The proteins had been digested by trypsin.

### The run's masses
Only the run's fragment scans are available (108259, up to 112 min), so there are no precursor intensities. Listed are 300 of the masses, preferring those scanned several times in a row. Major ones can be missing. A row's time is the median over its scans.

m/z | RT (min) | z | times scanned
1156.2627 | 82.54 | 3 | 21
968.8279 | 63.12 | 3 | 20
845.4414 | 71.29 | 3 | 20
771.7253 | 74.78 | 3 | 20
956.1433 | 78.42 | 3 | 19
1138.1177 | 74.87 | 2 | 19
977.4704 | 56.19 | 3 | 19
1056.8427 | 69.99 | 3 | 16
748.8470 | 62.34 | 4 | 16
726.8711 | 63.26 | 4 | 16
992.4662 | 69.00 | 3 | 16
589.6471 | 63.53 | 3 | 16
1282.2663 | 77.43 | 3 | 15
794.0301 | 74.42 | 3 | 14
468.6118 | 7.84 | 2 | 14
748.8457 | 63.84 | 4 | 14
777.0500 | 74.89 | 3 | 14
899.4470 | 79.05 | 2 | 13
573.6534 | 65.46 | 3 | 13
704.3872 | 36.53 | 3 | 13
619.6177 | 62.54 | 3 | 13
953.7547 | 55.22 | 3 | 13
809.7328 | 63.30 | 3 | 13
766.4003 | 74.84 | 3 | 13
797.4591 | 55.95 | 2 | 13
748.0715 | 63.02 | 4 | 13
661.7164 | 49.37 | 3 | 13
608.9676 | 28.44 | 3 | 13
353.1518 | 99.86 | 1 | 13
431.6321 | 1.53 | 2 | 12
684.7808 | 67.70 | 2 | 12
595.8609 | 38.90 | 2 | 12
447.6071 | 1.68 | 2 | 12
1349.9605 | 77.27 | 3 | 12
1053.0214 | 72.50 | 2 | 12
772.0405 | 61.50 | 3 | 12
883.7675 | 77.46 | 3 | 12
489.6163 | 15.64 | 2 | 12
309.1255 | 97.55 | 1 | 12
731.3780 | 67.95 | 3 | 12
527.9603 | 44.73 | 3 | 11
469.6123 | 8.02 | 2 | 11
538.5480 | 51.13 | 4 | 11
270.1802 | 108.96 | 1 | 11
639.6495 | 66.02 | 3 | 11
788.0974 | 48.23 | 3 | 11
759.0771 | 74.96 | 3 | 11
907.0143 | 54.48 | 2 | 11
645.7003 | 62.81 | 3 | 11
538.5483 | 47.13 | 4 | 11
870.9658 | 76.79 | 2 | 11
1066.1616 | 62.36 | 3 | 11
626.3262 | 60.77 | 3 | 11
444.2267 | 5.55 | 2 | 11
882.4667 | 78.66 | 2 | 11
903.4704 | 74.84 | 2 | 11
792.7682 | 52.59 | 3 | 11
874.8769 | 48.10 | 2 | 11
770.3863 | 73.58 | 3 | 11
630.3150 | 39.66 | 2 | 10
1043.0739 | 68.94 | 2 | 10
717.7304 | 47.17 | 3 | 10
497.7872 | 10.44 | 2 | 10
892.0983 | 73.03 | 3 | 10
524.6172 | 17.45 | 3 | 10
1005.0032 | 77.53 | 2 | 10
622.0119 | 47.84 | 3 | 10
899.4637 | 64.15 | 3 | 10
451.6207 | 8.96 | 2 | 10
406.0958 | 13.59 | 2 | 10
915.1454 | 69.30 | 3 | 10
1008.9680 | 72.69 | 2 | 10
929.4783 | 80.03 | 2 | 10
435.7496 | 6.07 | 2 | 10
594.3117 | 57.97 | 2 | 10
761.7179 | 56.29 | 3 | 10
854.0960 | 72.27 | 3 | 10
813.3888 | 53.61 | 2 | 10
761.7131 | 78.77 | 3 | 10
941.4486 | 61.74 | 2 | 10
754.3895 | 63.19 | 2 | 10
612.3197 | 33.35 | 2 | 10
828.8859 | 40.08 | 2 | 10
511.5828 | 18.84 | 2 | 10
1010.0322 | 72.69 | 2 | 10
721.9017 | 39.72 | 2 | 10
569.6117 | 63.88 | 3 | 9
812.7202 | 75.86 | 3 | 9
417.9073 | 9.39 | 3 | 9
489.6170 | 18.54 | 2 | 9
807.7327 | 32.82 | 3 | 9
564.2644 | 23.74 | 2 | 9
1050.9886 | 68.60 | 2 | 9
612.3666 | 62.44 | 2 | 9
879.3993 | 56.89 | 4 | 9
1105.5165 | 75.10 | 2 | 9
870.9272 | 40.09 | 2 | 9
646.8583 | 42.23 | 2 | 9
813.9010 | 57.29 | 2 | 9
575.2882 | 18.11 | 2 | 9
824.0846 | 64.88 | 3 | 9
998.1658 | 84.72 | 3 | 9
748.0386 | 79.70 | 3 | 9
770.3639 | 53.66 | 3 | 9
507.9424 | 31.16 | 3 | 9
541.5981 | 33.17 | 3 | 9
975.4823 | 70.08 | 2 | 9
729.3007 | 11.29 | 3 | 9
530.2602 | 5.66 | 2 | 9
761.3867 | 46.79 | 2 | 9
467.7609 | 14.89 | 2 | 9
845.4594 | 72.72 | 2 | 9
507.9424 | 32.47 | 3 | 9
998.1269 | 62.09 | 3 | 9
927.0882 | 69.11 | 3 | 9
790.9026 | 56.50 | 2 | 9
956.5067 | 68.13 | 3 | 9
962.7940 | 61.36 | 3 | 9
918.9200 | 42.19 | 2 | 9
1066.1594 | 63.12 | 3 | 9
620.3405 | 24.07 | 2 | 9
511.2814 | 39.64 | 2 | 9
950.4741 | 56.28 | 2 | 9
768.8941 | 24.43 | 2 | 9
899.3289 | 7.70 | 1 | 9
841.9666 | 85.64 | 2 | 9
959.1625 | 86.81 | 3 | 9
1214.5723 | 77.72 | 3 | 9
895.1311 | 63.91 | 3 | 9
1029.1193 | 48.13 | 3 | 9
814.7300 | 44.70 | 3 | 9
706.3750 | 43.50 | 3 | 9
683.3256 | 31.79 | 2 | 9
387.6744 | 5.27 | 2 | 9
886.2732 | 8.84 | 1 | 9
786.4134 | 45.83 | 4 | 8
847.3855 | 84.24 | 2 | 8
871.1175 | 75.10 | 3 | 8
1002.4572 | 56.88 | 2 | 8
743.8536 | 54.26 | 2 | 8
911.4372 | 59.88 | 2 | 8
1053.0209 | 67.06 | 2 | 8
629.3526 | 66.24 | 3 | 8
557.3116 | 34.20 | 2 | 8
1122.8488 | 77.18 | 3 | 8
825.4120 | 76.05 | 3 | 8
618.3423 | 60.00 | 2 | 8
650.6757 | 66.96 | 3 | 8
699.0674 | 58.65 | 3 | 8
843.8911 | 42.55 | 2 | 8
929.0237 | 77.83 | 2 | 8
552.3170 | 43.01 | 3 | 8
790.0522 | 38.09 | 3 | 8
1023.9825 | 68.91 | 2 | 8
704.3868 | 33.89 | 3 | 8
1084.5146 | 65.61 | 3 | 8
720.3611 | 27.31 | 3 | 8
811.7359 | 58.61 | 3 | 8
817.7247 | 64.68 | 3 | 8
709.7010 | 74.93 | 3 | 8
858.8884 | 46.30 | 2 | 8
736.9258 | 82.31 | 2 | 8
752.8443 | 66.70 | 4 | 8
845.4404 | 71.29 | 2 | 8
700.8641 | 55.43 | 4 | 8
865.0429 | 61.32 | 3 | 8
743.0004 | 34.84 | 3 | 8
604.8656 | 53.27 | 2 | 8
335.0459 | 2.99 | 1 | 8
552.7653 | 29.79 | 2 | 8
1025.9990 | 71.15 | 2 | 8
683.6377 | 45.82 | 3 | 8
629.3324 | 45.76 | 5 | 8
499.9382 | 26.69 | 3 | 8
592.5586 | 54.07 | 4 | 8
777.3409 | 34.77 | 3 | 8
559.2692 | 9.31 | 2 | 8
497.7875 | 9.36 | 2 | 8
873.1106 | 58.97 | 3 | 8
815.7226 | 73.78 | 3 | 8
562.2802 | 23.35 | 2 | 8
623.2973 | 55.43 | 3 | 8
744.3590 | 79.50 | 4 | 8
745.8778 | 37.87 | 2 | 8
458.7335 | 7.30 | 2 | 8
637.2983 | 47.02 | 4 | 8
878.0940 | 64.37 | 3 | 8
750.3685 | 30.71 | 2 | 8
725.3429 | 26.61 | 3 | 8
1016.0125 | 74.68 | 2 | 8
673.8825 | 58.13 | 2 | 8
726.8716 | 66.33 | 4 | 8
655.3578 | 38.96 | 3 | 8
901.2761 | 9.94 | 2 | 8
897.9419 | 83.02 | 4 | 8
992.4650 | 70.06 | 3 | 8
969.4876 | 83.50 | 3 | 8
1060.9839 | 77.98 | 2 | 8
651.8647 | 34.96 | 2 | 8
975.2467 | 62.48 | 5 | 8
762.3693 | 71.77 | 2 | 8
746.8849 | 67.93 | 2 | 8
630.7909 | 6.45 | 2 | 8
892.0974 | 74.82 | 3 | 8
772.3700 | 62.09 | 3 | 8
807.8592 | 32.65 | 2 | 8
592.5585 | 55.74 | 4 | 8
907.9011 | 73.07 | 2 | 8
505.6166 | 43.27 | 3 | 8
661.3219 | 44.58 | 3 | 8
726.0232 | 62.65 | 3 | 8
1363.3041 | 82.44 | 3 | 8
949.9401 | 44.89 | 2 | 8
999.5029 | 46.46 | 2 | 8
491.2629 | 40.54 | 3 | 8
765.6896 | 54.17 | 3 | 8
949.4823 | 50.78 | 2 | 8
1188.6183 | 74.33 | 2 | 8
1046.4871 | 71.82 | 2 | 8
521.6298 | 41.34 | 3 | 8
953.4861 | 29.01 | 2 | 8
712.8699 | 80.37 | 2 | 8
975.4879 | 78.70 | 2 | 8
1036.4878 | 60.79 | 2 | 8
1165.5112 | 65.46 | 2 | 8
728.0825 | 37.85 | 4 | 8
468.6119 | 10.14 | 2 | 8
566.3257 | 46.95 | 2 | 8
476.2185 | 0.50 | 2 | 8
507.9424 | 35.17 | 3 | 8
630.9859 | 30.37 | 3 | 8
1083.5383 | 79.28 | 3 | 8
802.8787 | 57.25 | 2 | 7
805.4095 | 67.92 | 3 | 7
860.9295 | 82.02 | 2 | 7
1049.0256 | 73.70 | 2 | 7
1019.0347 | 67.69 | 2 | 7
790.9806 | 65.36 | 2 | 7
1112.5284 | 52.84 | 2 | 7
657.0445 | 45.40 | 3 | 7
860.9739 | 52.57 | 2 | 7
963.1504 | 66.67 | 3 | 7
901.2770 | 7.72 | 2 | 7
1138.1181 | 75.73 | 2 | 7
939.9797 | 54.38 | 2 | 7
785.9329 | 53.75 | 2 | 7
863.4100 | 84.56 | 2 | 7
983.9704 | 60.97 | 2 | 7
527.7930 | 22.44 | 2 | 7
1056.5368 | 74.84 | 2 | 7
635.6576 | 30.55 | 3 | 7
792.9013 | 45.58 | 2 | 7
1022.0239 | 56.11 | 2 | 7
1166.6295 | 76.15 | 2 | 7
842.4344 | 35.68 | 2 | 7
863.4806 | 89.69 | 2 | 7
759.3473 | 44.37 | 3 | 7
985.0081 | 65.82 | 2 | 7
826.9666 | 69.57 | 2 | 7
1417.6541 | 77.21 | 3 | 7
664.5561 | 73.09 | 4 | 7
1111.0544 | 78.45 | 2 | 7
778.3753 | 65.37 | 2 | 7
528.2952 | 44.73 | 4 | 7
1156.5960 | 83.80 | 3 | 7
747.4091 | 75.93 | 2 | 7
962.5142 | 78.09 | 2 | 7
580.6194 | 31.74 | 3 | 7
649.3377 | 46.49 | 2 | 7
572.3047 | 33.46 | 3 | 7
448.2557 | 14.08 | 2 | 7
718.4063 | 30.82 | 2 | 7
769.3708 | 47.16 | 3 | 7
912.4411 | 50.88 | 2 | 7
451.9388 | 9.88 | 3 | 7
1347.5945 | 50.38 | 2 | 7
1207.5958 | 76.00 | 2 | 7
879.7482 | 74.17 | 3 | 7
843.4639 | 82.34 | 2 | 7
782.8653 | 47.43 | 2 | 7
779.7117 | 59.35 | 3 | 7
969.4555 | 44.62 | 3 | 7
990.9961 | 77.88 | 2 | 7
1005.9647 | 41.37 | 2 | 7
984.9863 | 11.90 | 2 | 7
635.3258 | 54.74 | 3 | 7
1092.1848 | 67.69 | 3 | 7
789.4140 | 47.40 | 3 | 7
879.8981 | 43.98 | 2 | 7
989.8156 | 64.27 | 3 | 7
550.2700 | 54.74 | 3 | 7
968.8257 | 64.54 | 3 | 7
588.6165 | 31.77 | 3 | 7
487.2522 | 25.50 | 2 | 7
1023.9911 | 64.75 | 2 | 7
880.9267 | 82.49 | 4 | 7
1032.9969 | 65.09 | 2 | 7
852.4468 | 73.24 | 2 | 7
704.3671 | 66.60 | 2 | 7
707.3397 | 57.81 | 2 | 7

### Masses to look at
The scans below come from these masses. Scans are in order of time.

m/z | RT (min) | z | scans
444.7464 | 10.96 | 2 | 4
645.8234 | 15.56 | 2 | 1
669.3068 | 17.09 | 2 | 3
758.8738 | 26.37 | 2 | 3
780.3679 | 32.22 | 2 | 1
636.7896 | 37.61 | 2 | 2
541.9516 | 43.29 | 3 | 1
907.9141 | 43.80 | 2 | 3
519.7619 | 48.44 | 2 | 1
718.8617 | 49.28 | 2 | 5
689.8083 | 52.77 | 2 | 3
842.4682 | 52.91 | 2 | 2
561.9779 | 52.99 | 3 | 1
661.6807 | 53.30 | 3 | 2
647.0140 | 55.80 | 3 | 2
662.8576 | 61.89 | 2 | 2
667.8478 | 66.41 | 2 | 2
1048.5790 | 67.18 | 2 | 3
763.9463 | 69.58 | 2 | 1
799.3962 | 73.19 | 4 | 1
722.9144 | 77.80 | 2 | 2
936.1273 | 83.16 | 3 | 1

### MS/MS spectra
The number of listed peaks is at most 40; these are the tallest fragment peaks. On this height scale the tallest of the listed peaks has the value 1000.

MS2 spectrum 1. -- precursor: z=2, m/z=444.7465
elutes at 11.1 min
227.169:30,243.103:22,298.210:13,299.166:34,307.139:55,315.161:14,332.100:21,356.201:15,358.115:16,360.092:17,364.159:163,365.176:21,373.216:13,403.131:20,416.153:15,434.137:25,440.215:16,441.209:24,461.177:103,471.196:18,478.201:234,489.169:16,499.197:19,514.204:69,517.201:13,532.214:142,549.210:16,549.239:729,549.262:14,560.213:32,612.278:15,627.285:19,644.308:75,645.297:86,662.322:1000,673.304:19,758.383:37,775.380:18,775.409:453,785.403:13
Peptide call: ILIANGC(+57.02)K (confidence 0.99)
Labelled peaks: 227.169 b_2; 298.210 int. LIA; 299.166 int. IAN; 307.139 y_2; 332.100 int. NGC(+57.02); 364.159 y_3; 461.177 y_4-NH3; 478.201 y_4; 532.214 y_5-NH3; 549.239 y_5; 645.297 y_6-NH3; 662.322 y_6; 758.383 y_7-NH3; 775.409 y_7

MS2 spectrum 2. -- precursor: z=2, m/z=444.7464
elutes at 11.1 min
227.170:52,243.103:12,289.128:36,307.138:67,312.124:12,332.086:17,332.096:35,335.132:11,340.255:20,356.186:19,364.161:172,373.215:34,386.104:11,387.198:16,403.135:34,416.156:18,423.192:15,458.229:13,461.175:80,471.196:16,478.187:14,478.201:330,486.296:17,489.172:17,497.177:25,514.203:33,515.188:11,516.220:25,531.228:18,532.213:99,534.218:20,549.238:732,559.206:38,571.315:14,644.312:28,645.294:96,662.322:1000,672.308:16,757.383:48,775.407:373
The same precursor as scan 1 and at about the same time. Shared peaks include that scan's b_2, y_2, y_3, y_4, y_5, y_6 and y_7.
Peptide call: ILIANGC(+57.02)K (confidence 0.99)
Labelled peaks: 227.170 b_2; 289.128 y_2-H2O; 307.138 y_2; 332.096 int. NGC(+57.02); 340.255 b_3; 356.186 int. IANG; 364.161 y_3; 403.135 int. ANGC(+57.02); 461.175 y_4-NH3; 478.201 y_4; 532.213 y_5-NH3; 549.238 y_5; 645.294 y_6-NH3; 662.322 y_6; 775.407 y_7

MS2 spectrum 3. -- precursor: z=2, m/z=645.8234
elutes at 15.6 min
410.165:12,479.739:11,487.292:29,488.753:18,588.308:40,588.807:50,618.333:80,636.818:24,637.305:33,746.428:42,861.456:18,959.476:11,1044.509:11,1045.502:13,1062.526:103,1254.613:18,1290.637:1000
Peptide call: DLSNDKMALQR (confidence 0.99)
Labelled peaks: 479.739 y_8-NH3²⁺; 487.292 y_4; 588.308 y_10²⁺; 588.807 y_10²⁺ isotope; 618.333 y_5; 636.818 parent-H2O²⁺; 637.305 parent-NH3²⁺; 746.428 y_6; 861.456 y_7; 1044.509 y_9-H2O; 1045.502 y_9-NH3; 1062.526 y_9; 1290.637 parent

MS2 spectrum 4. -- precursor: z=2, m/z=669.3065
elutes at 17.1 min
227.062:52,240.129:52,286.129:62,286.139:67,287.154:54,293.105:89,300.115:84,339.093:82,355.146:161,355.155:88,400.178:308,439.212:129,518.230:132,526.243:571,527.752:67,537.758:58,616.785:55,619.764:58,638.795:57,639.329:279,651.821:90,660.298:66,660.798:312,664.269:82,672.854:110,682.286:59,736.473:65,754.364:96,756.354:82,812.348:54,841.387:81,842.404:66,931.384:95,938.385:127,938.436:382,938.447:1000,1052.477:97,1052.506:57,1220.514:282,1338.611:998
Peptide call: VGENPSDISYEK (confidence 0.99)
Labelled peaks: 286.139 b_3; 300.115 int. PSD; 400.178 b_4; 439.212 y_3; 518.230 y_9-NH3²⁺; 526.243 y_4; 619.764 y_11²⁺; 639.329 y_5; 660.298 parent-H2O²⁺; 660.798 parent-NH3²⁺; 754.364 y_6; 841.387 y_7; 938.447 y_8; 1052.477 y_9; 1220.514 y_11-H2O

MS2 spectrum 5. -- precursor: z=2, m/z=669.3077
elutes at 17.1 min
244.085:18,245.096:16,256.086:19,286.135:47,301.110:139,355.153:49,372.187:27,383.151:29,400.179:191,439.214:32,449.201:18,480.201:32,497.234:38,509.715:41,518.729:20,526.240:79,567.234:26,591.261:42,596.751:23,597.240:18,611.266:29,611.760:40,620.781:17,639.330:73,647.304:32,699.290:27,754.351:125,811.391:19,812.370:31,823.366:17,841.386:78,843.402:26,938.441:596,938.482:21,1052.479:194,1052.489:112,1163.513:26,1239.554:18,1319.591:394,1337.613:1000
Same precursor as scan 4 and at about the same time. Shared peaks include that scan's b_4, y_3, y_4, y_5, y_6, y_7, y_8 and y_9.
Peptide call: VGENPSDISYEK (confidence 0.99)
Labelled peaks: 286.135 b_3; 301.110 int. GEN; 372.187 a_4; 383.151 b_4-NH3; 400.179 b_4; 439.214 y_3; 480.201 b_5-NH3; 497.234 b_5; 526.240 y_4; 567.234 b_6-NH3; 591.261 y_10²⁺; 611.266 y_11-NH3²⁺; 639.330 y_5; 699.290 b_7; 754.351 y_6; 812.370 b_8; 823.366 y_7-H2O; 841.386 y_7; 938.441 y_8; 1052.489 y_9; 1163.513 y_10-H2O; 1337.613 parent

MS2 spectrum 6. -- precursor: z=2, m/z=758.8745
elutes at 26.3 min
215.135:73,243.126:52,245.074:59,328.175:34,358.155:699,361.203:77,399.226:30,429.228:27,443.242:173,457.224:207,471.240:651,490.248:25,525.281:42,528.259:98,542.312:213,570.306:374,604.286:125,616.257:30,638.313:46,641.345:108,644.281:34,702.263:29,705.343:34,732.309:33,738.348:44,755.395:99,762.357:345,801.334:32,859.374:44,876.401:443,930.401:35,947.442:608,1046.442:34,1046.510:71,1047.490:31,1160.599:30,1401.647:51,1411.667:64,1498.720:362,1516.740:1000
Peptide call: IEDLVANGTNEDVK (confidence 0.99)
Labelled peaks: 215.135 a_2; 245.074 int. ED; 358.155 b_3; 361.203 y_3; 457.224 int. EDLV; 471.240 b_4; 490.248 y_4; 542.312 a_5; 570.306 b_5; 604.286 y_5; 641.345 b_6; 705.343 y_6; 738.348 b_7-NH3; 755.395 b_7; 762.357 y_7; 859.374 y_8-NH3; 876.401 y_8; 930.401 y_9-NH3; 947.442 y_9; 1046.510 y_10; 1516.740 parent

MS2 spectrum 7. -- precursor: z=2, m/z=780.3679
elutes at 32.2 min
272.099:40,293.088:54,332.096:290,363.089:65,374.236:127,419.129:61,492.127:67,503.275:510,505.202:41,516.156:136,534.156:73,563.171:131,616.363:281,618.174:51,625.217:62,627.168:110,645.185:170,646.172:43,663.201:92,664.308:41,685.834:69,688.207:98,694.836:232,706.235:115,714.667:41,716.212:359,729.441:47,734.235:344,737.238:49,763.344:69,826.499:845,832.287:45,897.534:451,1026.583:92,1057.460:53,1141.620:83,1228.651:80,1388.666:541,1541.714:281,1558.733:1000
Peptide call: GNC(+57.02)SDEAPLIEQVK (confidence 0.99)
Labelled peaks: 332.096 b_3; 374.236 y_3; 419.129 b_4; 503.275 y_4; 516.156 b_5-H2O; 534.156 b_5; 616.363 y_5; 645.185 b_6-H2O; 646.172 b_6-NH3; 663.201 b_6; 685.834 y_12-H2O²⁺; 694.836 y_12²⁺; 716.212 b_7-H2O; 729.441 y_6; 734.235 b_7; 826.499 y_7; 897.534 y_8; 1026.583 y_9; 1057.460 b_10; 1141.620 y_10; 1228.651 y_11; 1388.666 y_12

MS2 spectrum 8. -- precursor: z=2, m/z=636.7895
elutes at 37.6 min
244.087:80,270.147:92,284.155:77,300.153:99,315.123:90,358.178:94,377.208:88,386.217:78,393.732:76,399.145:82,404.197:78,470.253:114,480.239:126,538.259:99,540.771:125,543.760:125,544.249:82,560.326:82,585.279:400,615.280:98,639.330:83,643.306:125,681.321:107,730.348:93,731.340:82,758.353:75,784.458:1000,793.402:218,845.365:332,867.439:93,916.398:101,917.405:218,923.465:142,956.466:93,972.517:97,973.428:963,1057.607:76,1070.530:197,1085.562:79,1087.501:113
Peptide call: DAIGADSYADFK (confidence 0.99)
Labelled peaks: 300.153 b_3; 480.239 y_4; 543.760 y_10²⁺; 643.306 y_5; 730.348 y_6; 845.365 y_7; 916.398 y_8; 973.428 y_9

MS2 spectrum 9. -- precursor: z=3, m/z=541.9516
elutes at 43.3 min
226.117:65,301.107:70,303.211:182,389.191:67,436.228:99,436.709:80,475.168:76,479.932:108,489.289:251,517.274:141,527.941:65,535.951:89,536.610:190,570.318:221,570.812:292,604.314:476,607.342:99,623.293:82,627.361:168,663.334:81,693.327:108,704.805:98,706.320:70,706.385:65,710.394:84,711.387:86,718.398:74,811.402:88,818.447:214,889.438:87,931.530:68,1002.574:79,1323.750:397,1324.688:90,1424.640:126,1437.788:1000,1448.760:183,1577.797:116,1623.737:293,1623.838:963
Peptide call: GENALHALTLDWKR (confidence 0.99)
Labelled peaks: 303.211 y_2; 436.228 int. NALH; 479.932 y_12³⁺; 489.289 y_3; 535.951 parent-H2O³⁺; 570.318 y_9²⁺; 604.314 y_4; 693.327 b_7; 710.394 y_12-H2O²⁺; 818.447 y_6; 889.438 b_9-H2O; 931.530 y_7; 1002.574 y_8; 1323.750 y_11; 1437.788 y_12

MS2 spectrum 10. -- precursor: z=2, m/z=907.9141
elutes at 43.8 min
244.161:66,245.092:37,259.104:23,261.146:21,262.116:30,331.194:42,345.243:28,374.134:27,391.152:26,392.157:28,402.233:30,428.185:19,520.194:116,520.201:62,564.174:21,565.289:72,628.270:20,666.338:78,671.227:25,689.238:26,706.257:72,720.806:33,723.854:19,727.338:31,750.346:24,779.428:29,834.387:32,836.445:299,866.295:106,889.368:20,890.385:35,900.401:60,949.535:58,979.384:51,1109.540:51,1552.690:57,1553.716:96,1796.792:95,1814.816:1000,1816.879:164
Peptide call: FNEEGEC(+57.02)IGLTYASPK (confidence 0.99)
Labelled peaks: 244.161 y_2; 245.092 b_2-NH3; 262.116 b_2; 331.194 y_3; 374.134 b_3-NH3; 391.152 b_3; 402.233 y_4; 520.201 b_4; 565.289 y_5; 666.338 y_6; 689.238 b_6-NH3; 706.257 b_6; 779.428 y_7; 834.387 y_15²⁺; 836.445 y_8; 866.295 b_7; 949.535 y_9; 979.384 b_8; 1109.540 y_10; 1553.716 y_14; 1814.816 parent

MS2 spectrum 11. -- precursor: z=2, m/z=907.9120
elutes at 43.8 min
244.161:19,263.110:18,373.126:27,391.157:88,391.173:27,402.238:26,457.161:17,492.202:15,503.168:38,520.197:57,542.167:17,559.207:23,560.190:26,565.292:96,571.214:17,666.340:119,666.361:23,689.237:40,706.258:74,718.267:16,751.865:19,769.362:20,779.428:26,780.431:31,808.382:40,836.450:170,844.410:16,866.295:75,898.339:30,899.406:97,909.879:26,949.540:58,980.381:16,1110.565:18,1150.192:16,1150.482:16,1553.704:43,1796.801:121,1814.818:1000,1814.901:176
The same precursor as scan 10 and at about the same time. The peaks in common include that scan's y_2, y_4, y_5, y_6, y_7, y_8, y_9 and y_14.
Peptide call: FNEEGEC(+57.02)IGLTYASPK (confidence 0.99)
Labelled peaks: 244.161 y_2; 391.157 b_3; 402.238 y_4; 492.202 a_4; 503.168 b_4-NH3; 520.197 b_4; 559.207 b_5-H2O; 560.190 b_5-NH3; 565.292 y_5; 666.340 y_6; 689.237 b_6-NH3; 706.258 b_6; 779.428 y_7; 836.450 y_8; 866.295 b_7; 899.406 parent-NH3²⁺; 949.540 y_9; 1553.704 y_14; 1814.818 parent

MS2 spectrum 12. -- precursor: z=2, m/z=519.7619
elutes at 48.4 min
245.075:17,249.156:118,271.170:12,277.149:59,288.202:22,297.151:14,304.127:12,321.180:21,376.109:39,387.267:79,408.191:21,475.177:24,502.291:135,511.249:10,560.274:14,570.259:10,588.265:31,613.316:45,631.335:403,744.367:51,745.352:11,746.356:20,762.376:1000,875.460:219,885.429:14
Peptide call: YLMEDVLR (confidence 0.99)
Labelled peaks: 245.075 int. ED; 249.156 a_2; 271.170 y_2-NH3; 277.149 b_2; 288.202 y_2; 387.267 y_3; 408.191 b_3; 475.177 int. MEDV; 502.291 y_4; 511.249 parent-NH3²⁺; 613.316 y_5-H2O; 631.335 y_5; 744.367 y_6-H2O; 745.352 y_6-NH3; 762.376 y_6; 875.460 y_7

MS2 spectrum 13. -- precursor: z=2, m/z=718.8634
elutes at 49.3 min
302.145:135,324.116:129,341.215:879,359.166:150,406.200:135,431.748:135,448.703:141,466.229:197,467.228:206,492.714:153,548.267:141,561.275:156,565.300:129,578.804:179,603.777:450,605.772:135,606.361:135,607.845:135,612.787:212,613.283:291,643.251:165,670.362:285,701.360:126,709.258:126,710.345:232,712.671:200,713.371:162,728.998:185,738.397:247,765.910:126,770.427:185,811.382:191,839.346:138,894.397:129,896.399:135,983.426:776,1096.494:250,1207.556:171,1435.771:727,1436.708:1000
Peptide call: IVQLSTDDVFDGK (confidence 0.99)
Labelled peaks: 341.215 b_3; 448.703 y_8²⁺; 466.229 y_4; 548.267 y_5-NH3; 565.300 y_5; 603.777 y_11-H2O²⁺; 612.787 y_11²⁺; 613.283 y_11²⁺ isotope; 710.345 parent-NH3²⁺; 896.399 y_8; 983.426 y_9; 1096.494 y_10; 1207.556 y_11-NH3

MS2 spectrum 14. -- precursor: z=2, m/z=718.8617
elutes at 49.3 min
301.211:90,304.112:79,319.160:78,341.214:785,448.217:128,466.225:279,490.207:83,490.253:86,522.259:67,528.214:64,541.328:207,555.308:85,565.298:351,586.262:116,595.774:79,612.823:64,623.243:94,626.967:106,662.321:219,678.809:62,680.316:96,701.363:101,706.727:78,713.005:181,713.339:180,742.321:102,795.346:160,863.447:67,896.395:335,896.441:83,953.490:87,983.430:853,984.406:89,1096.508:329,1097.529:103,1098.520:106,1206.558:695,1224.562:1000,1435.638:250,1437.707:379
The same precursor as scan 13 and at about the same time. Shared peaks include scan 13's b_3, y_4, y_5, y_8, y_9 and y_10.
Peptide call: IVQLSTDDVFDGK (confidence 0.99)
Labelled peaks: 304.112 int. STD; 319.160 y_3; 341.214 b_3; 448.217 y_4-H2O; 466.225 y_4; 541.328 b_5; 565.298 y_5; 662.321 y_12²⁺; 680.316 y_6; 795.346 y_7; 896.395 y_8; 953.490 b_9-H2O; 983.430 y_9; 1096.508 y_10; 1206.558 y_11-H2O; 1224.562 y_11

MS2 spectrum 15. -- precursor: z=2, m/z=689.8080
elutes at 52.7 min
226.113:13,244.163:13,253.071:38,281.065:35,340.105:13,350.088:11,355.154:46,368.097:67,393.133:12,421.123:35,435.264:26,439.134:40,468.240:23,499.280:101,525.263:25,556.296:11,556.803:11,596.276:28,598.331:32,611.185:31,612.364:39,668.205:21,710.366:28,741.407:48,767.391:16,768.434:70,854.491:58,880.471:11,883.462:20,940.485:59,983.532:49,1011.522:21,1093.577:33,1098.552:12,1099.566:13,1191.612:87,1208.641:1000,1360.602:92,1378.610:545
Peptide call: C(+39.99)HSAGDGLYFLR (confidence 0.75) or none of these (confidence 0.25)
Labelled peaks: 253.071 a_2; 281.065 b_2; 340.105 a_3; 350.088 b_3-H2O; 368.097 b_3; 421.123 b_4-H2O; 435.264 y_3; 439.134 b_4; 598.331 y_4; 611.185 b_6; 668.205 b_7; 768.434 y_6; 883.462 y_7; 940.485 y_8; 1011.522 y_9; 1098.552 y_10; 1378.610 parent

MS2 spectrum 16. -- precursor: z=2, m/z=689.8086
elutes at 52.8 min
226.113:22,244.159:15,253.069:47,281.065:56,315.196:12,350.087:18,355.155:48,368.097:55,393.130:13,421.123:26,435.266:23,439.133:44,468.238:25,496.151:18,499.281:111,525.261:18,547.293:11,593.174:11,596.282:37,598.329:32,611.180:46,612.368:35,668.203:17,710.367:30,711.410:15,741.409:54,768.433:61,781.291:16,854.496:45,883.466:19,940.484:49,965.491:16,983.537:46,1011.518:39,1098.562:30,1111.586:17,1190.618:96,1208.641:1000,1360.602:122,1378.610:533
Peptide call: C(+39.99)HSAGDGLYFLR (confidence 0.75) or none of these (confidence 0.25)
Labelled peaks: 253.069 a_2; 281.065 b_2; 350.087 b_3-H2O; 368.097 b_3; 421.123 b_4-H2O; 435.266 y_3; 439.133 b_4; 496.151 b_5; 593.174 b_6-H2O; 598.329 y_4; 611.180 b_6; 668.203 b_7; 711.410 y_5; 768.433 y_6; 781.291 b_8; 883.466 y_7; 940.484 y_8; 1011.518 y_9; 1098.562 y_10; 1378.610 parent

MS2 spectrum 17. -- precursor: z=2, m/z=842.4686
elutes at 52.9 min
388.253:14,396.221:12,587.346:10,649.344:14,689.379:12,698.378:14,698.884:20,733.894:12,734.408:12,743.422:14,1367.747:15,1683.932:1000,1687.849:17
Peptide call: GAATIVEAIRDAQVAAK (confidence 0.90)
Labelled peaks: 388.253 y_4; 396.221 b_5-H2O; 587.346 y_6; 689.379 b_14-H2O²⁺; 698.378 b_14²⁺; 698.884 b_14²⁺ isotope; 733.894 b_15²⁺; 734.408 y_14-NH3²⁺; 1683.932 parent

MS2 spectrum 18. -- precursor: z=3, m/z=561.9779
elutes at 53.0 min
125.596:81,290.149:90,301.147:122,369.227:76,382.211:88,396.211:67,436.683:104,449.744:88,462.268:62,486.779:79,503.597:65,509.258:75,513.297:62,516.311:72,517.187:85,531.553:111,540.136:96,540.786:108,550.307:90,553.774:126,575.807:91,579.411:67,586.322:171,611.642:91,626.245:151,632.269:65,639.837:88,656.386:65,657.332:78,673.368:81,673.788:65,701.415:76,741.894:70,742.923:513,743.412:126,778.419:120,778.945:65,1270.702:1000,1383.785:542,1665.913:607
Peptide call: GAATIVEAIRDAQVAAK (confidence 0.90)
Labelled peaks: 301.147 b_4; 513.297 b_6; 516.311 y_5; 540.786 b_11-NH3²⁺; 575.807 b_12-H2O²⁺; 586.322 y_11²⁺; 639.837 b_13-H2O²⁺; 742.923 y_14²⁺; 1270.702 y_12; 1383.785 y_13

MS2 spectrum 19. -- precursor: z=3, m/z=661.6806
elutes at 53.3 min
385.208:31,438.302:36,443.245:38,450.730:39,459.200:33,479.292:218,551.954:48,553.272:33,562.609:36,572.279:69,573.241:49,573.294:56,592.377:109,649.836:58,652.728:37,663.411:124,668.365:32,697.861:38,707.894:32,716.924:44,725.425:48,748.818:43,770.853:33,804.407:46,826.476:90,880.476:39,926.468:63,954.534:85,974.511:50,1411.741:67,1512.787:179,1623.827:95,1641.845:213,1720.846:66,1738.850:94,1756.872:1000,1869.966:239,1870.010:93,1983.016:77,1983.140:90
Peptide call: ILDETLNTEQYAIGFKK (confidence 0.99)
Labelled peaks: 479.292 y_4; 572.279 b_5; 592.377 y_5; 649.836 y_11²⁺; 663.411 y_6; 697.861 y_12-NH3²⁺; 826.476 y_7; 926.468 y_16-H2O²⁺; 954.534 y_8; 1411.741 y_12; 1512.787 y_13; 1623.827 y_14-H2O; 1641.845 y_14; 1738.850 y_15-H2O; 1756.872 y_15; 1869.966 y_16

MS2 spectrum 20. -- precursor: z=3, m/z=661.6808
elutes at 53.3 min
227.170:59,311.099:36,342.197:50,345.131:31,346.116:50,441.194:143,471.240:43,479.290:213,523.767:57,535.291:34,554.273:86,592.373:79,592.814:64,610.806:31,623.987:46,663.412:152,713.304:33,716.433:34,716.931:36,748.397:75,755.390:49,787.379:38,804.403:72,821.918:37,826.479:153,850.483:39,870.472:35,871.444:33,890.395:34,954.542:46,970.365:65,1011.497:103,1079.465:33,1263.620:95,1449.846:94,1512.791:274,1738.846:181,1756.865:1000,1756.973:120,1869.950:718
The same precursor as scan 19 and at about the same time. Shared peaks include that scan's y_4, y_5, y_6, y_7, y_8, y_13, y_15 and y_16.
Peptide call: ILDETLNTEQYAIGFKK (confidence 0.99)
Labelled peaks: 227.170 b_2; 342.197 b_3; 471.240 b_4; 479.290 y_4; 554.273 b_5-H2O; 592.373 y_5; 592.814 y_10²⁺; 623.987 y_16³⁺; 663.412 y_6; 748.397 y_13-NH3²⁺; 826.479 y_7; 954.542 y_8; 1011.497 b_9-H2O; 1512.791 y_13; 1738.846 y_15-H2O; 1756.865 y_15; 1869.950 y_16

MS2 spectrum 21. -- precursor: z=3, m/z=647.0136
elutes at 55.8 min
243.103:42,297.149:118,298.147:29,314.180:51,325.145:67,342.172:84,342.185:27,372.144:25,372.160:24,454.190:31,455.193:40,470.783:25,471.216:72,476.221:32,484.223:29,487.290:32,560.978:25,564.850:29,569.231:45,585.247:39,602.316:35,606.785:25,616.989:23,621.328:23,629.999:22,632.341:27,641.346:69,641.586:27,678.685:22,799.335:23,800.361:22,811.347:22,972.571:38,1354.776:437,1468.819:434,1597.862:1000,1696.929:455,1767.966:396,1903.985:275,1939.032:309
Peptide call: GNAVENPERPFVAILGGAK (confidence 0.90)
Labelled peaks: 314.180 y_4-H2O; 325.145 b_4-NH3; 342.172 b_4; 454.190 b_5-NH3; 471.216 b_5; 564.850 y_11²⁺; 811.347 b_8; 1354.776 y_13; 1468.819 y_14; 1597.862 y_15; 1696.929 y_16; 1767.966 y_17; 1939.032 parent

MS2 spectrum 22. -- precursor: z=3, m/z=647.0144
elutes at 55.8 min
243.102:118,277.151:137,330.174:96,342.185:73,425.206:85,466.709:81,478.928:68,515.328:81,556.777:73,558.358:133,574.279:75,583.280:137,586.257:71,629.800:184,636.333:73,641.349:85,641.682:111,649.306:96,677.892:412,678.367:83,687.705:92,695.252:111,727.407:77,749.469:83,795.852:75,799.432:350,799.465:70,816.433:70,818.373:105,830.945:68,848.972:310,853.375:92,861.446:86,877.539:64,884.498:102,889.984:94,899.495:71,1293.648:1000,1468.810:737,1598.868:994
Peptide call: GNAVENPERPFVAILGGAK (confidence 0.90)
Labelled peaks: 558.358 y_6; 677.892 y_13²⁺; 799.432 y_15²⁺; 848.972 y_16²⁺; 861.446 b_17²⁺; 1468.810 y_14

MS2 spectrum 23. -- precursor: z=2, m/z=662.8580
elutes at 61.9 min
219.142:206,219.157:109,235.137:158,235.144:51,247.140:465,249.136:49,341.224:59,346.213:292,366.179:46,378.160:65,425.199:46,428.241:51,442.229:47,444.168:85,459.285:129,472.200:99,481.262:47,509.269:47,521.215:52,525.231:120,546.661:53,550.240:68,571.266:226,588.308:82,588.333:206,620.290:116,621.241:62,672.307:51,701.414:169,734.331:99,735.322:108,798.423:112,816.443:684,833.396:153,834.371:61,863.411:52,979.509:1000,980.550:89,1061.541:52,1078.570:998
Peptide call: VFVYDIENVVK (confidence 0.99)
Labelled peaks: 247.140 b_2; 346.213 b_3; 442.229 int. ENVV; 459.285 y_4; 472.200 int. DIEN; 481.262 y_8-H2O²⁺; 509.269 b_4; 525.231 int. FVYD; 588.333 y_5; 701.414 y_6; 798.423 y_7-H2O; 816.443 y_7; 979.509 y_8; 1061.541 b_9-H2O; 1078.570 y_9

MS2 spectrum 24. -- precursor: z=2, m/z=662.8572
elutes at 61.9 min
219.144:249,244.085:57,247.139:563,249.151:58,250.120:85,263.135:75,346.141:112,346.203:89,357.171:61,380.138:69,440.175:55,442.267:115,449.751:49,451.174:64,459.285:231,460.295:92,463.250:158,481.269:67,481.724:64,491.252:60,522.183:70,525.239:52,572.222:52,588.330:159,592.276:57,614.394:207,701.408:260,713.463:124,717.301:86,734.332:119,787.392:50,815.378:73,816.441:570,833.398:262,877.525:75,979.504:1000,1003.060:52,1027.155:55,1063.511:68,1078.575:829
Same precursor as scan 23 and at about the same time. The peaks in common include that scan's b_2, b_3, y_4, y_5, y_6, y_7, y_8 and y_9.
Peptide call: VFVYDIENVVK (confidence 0.99)
Labelled peaks: 219.144 a_2; 247.139 b_2; 263.135 int. VY; 346.203 b_3; 357.171 int. IEN; 442.267 y_4-NH3; 459.285 y_4; 491.252 b_4-H2O; 588.330 y_5; 701.408 y_6; 816.441 y_7; 979.504 y_8; 1078.575 y_9

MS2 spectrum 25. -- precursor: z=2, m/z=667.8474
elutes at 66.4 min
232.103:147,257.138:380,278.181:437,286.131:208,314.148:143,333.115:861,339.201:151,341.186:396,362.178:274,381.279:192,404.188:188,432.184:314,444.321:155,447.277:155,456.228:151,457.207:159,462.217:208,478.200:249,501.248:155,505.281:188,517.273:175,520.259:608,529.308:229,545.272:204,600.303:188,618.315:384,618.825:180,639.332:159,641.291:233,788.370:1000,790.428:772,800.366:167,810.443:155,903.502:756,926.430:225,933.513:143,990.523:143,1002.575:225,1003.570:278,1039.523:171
Peptide call: TAC(+57.02)VLGGMVWLK (confidence 0.90)
Labelled peaks: 333.115 b_3; 432.184 b_4; 545.272 b_5; 790.428 y_7; 903.502 y_8; 1002.575 y_9; 1003.570 y_9 isotope

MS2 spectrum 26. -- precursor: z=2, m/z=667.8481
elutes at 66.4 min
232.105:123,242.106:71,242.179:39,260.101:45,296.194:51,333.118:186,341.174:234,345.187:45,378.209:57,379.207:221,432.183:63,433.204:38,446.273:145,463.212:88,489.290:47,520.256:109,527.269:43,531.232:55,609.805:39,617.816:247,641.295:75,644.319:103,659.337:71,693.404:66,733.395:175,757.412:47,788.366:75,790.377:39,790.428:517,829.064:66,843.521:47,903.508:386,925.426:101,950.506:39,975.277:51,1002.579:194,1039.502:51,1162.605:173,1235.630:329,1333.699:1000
Same precursor as scan 25 and at about the same time. Recurring here: that scan's b_3, b_4, y_7, y_8 and y_9.
Peptide call: TAC(+57.02)VLGGMVWLK (confidence 0.99)
Labelled peaks: 333.118 b_3; 432.183 b_4; 446.273 y_3; 527.269 b_5-H2O; 641.295 b_7-H2O; 659.337 parent-NH3²⁺; 733.395 y_6; 790.428 y_7; 903.508 y_8; 1002.579 y_9; 1162.605 y_10

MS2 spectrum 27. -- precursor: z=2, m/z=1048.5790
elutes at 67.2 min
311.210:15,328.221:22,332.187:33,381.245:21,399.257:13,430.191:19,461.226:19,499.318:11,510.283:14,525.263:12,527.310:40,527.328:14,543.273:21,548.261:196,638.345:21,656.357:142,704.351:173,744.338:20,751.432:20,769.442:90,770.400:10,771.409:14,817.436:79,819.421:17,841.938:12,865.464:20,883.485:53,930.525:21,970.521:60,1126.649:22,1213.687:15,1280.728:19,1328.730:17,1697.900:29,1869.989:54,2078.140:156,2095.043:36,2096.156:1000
Peptide call: LLTAQELNSPVILGVSEGAGK (confidence 0.99)
Labelled peaks: 328.221 b_3; 332.187 y_4; 381.245 b_4-H2O; 399.257 b_4; 430.191 int. TAQE; 461.226 y_5; 510.283 b_5-NH3; 527.328 b_5; 548.261 y_6; 638.345 b_6-H2O; 656.357 b_6; 704.351 y_8; 751.432 b_7-H2O; 769.442 b_7; 817.436 y_9; 865.464 b_8-H2O; 883.485 b_8; 930.525 y_10; 970.521 b_9; 1126.649 y_12; 1213.687 y_13; 1697.900 y_17; 1869.989 y_19; 2096.156 parent

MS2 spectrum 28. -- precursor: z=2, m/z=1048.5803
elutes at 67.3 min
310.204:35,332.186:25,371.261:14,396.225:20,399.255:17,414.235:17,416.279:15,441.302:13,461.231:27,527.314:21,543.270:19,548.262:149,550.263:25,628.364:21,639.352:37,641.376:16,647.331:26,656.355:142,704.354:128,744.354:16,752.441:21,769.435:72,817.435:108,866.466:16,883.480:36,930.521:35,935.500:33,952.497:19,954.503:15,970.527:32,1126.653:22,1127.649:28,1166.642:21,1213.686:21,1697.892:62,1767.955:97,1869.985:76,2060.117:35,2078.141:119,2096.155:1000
The same precursor as scan 27 and at about the same time. Recurring here: scan 27's y_6, y_8, y_9, y_10, y_12, y_13, y_17 and y_19.
Peptide call: LLTAQELNSPVILGVSEGAGK (confidence 0.99)
Labelled peaks: 332.186 y_4; 371.261 a_4; 399.255 b_4; 414.235 int. LTAQ; 461.231 y_5; 527.314 b_5; 548.262 y_6; 628.364 a_6; 647.331 y_7; 656.355 b_6; 704.354 y_8; 769.435 b_7; 817.435 y_9; 866.466 b_8-NH3; 883.480 b_8; 930.521 y_10; 935.500 y_19²⁺; 952.497 b_9-H2O; 970.527 b_9; 1126.653 y_12; 1127.649 y_12 isotope; 1166.642 b_11; 1213.686 y_13; 1697.892 y_17; 1869.985 y_19; 2096.155 parent

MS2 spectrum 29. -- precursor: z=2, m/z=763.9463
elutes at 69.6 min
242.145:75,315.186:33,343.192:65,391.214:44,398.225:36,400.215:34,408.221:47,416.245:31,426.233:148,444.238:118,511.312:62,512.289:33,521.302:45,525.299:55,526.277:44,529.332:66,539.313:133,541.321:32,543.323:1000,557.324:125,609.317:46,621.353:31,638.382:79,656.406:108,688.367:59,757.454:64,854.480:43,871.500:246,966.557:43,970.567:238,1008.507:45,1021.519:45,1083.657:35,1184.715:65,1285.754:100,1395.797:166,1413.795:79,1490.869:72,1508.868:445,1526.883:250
Peptide call: IQTTIVNTIPLWK (confidence 0.98)
Labelled peaks: 242.145 b_2; 343.192 b_3; 416.245 a_4; 426.233 b_4-H2O; 444.238 b_4; 529.332 a_5; 539.313 b_5-H2O; 543.323 y_4; 557.324 b_5; 638.382 b_6-H2O; 656.406 b_6; 757.454 y_6; 854.480 y_7-NH3; 871.500 b_8; 966.557 b_9-H2O; 970.567 y_8; 1083.657 y_9; 1184.715 y_10; 1285.754 y_11; 1395.797 y_12-H2O; 1413.795 y_12; 1526.883 parent

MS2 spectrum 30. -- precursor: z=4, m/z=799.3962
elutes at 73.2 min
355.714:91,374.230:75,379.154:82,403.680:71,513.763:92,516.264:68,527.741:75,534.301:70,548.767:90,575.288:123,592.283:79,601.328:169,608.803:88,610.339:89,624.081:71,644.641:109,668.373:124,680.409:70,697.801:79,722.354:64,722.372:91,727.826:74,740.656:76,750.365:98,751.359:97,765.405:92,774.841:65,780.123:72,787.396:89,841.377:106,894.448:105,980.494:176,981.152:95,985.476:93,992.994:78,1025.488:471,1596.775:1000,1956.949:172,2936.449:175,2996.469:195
Peptide call: no confident match

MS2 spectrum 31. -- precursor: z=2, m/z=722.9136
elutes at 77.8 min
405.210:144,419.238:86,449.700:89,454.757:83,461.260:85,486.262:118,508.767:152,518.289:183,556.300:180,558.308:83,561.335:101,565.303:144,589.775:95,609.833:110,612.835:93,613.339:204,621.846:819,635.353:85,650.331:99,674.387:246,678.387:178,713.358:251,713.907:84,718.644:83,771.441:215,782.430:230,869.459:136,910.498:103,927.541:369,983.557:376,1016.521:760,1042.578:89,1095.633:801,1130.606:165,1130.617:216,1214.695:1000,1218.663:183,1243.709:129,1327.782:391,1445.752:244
Peptide call: IISFGPRPLNFLA (confidence 0.98)
Labelled peaks: 405.210 int. ISFG; 518.289 b_5; 609.833 y_11²⁺; 613.339 b_11-NH3²⁺; 621.846 b_11²⁺; 674.387 y_6; 678.387 b_12²⁺; 713.907 parent-H2O²⁺; 771.441 b_7; 910.498 y_8-NH3; 927.541 y_8; 1095.633 b_10; 1218.663 y_11

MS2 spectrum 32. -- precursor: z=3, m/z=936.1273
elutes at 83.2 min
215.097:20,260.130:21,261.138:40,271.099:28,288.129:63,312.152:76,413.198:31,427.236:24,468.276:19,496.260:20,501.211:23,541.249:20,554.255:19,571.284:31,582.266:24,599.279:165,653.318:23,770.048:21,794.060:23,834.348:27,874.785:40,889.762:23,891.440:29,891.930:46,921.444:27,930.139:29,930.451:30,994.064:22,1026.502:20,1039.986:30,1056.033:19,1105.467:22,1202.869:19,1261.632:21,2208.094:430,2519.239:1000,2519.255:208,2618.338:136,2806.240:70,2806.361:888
Peptide call: WTPDVPMVVPEINPEHFDVIESQK (confidence 0.60) or none of these (confidence 0.40)
Labelled peaks: 288.129 b_2; 312.152 int. PDV; 427.236 int. VPMV; 571.284 a_5; 599.279 b_5; 891.440 y_15²⁺; 921.444 b_16²⁺; 930.139 parent-H2O³⁺; 930.451 parent-NH3³⁺; 1056.033 y_18²⁺; 2208.094 y_19; 2519.255 y_22; 2806.361 parent

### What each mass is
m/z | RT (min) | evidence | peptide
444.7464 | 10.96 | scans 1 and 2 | ILIANGC(+57.02)K
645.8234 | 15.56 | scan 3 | DLSNDKMALQR
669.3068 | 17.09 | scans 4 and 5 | VGENPSDISYEK
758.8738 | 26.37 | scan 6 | IEDLVANGTNEDVK
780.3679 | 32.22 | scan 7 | GNC(+57.02)SDEAPLIEQVK
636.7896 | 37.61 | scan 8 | DAIGADSYADFK
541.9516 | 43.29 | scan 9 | GENALHALTLDWKR
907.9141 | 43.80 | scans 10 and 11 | FNEEGEC(+57.02)IGLTYASPK
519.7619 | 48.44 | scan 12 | YLMEDVLR
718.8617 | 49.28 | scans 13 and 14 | IVQLSTDDVFDGK
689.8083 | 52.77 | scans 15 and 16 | C(+39.99)HSAGDGLYFLR (uncertain)
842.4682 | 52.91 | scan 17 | GAATIVEAIRDAQVAAK
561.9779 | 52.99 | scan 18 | GAATIVEAIRDAQVAAK
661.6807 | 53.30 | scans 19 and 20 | ILDETLNTEQYAIGFKK
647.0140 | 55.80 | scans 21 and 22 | GNAVENPERPFVAILGGAK
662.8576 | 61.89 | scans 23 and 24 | VFVYDIENVVK
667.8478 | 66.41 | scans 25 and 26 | TAC(+57.02)VLGGMVWLK
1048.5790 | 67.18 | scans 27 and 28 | LLTAQELNSPVILGVSEGAGK
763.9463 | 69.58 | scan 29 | IQTTIVNTIPLWK
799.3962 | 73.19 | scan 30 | unassigned
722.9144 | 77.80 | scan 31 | IISFGPRPLNFLA
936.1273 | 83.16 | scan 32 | WTPDVPMVVPEINPEHFDVIESQK (uncertain)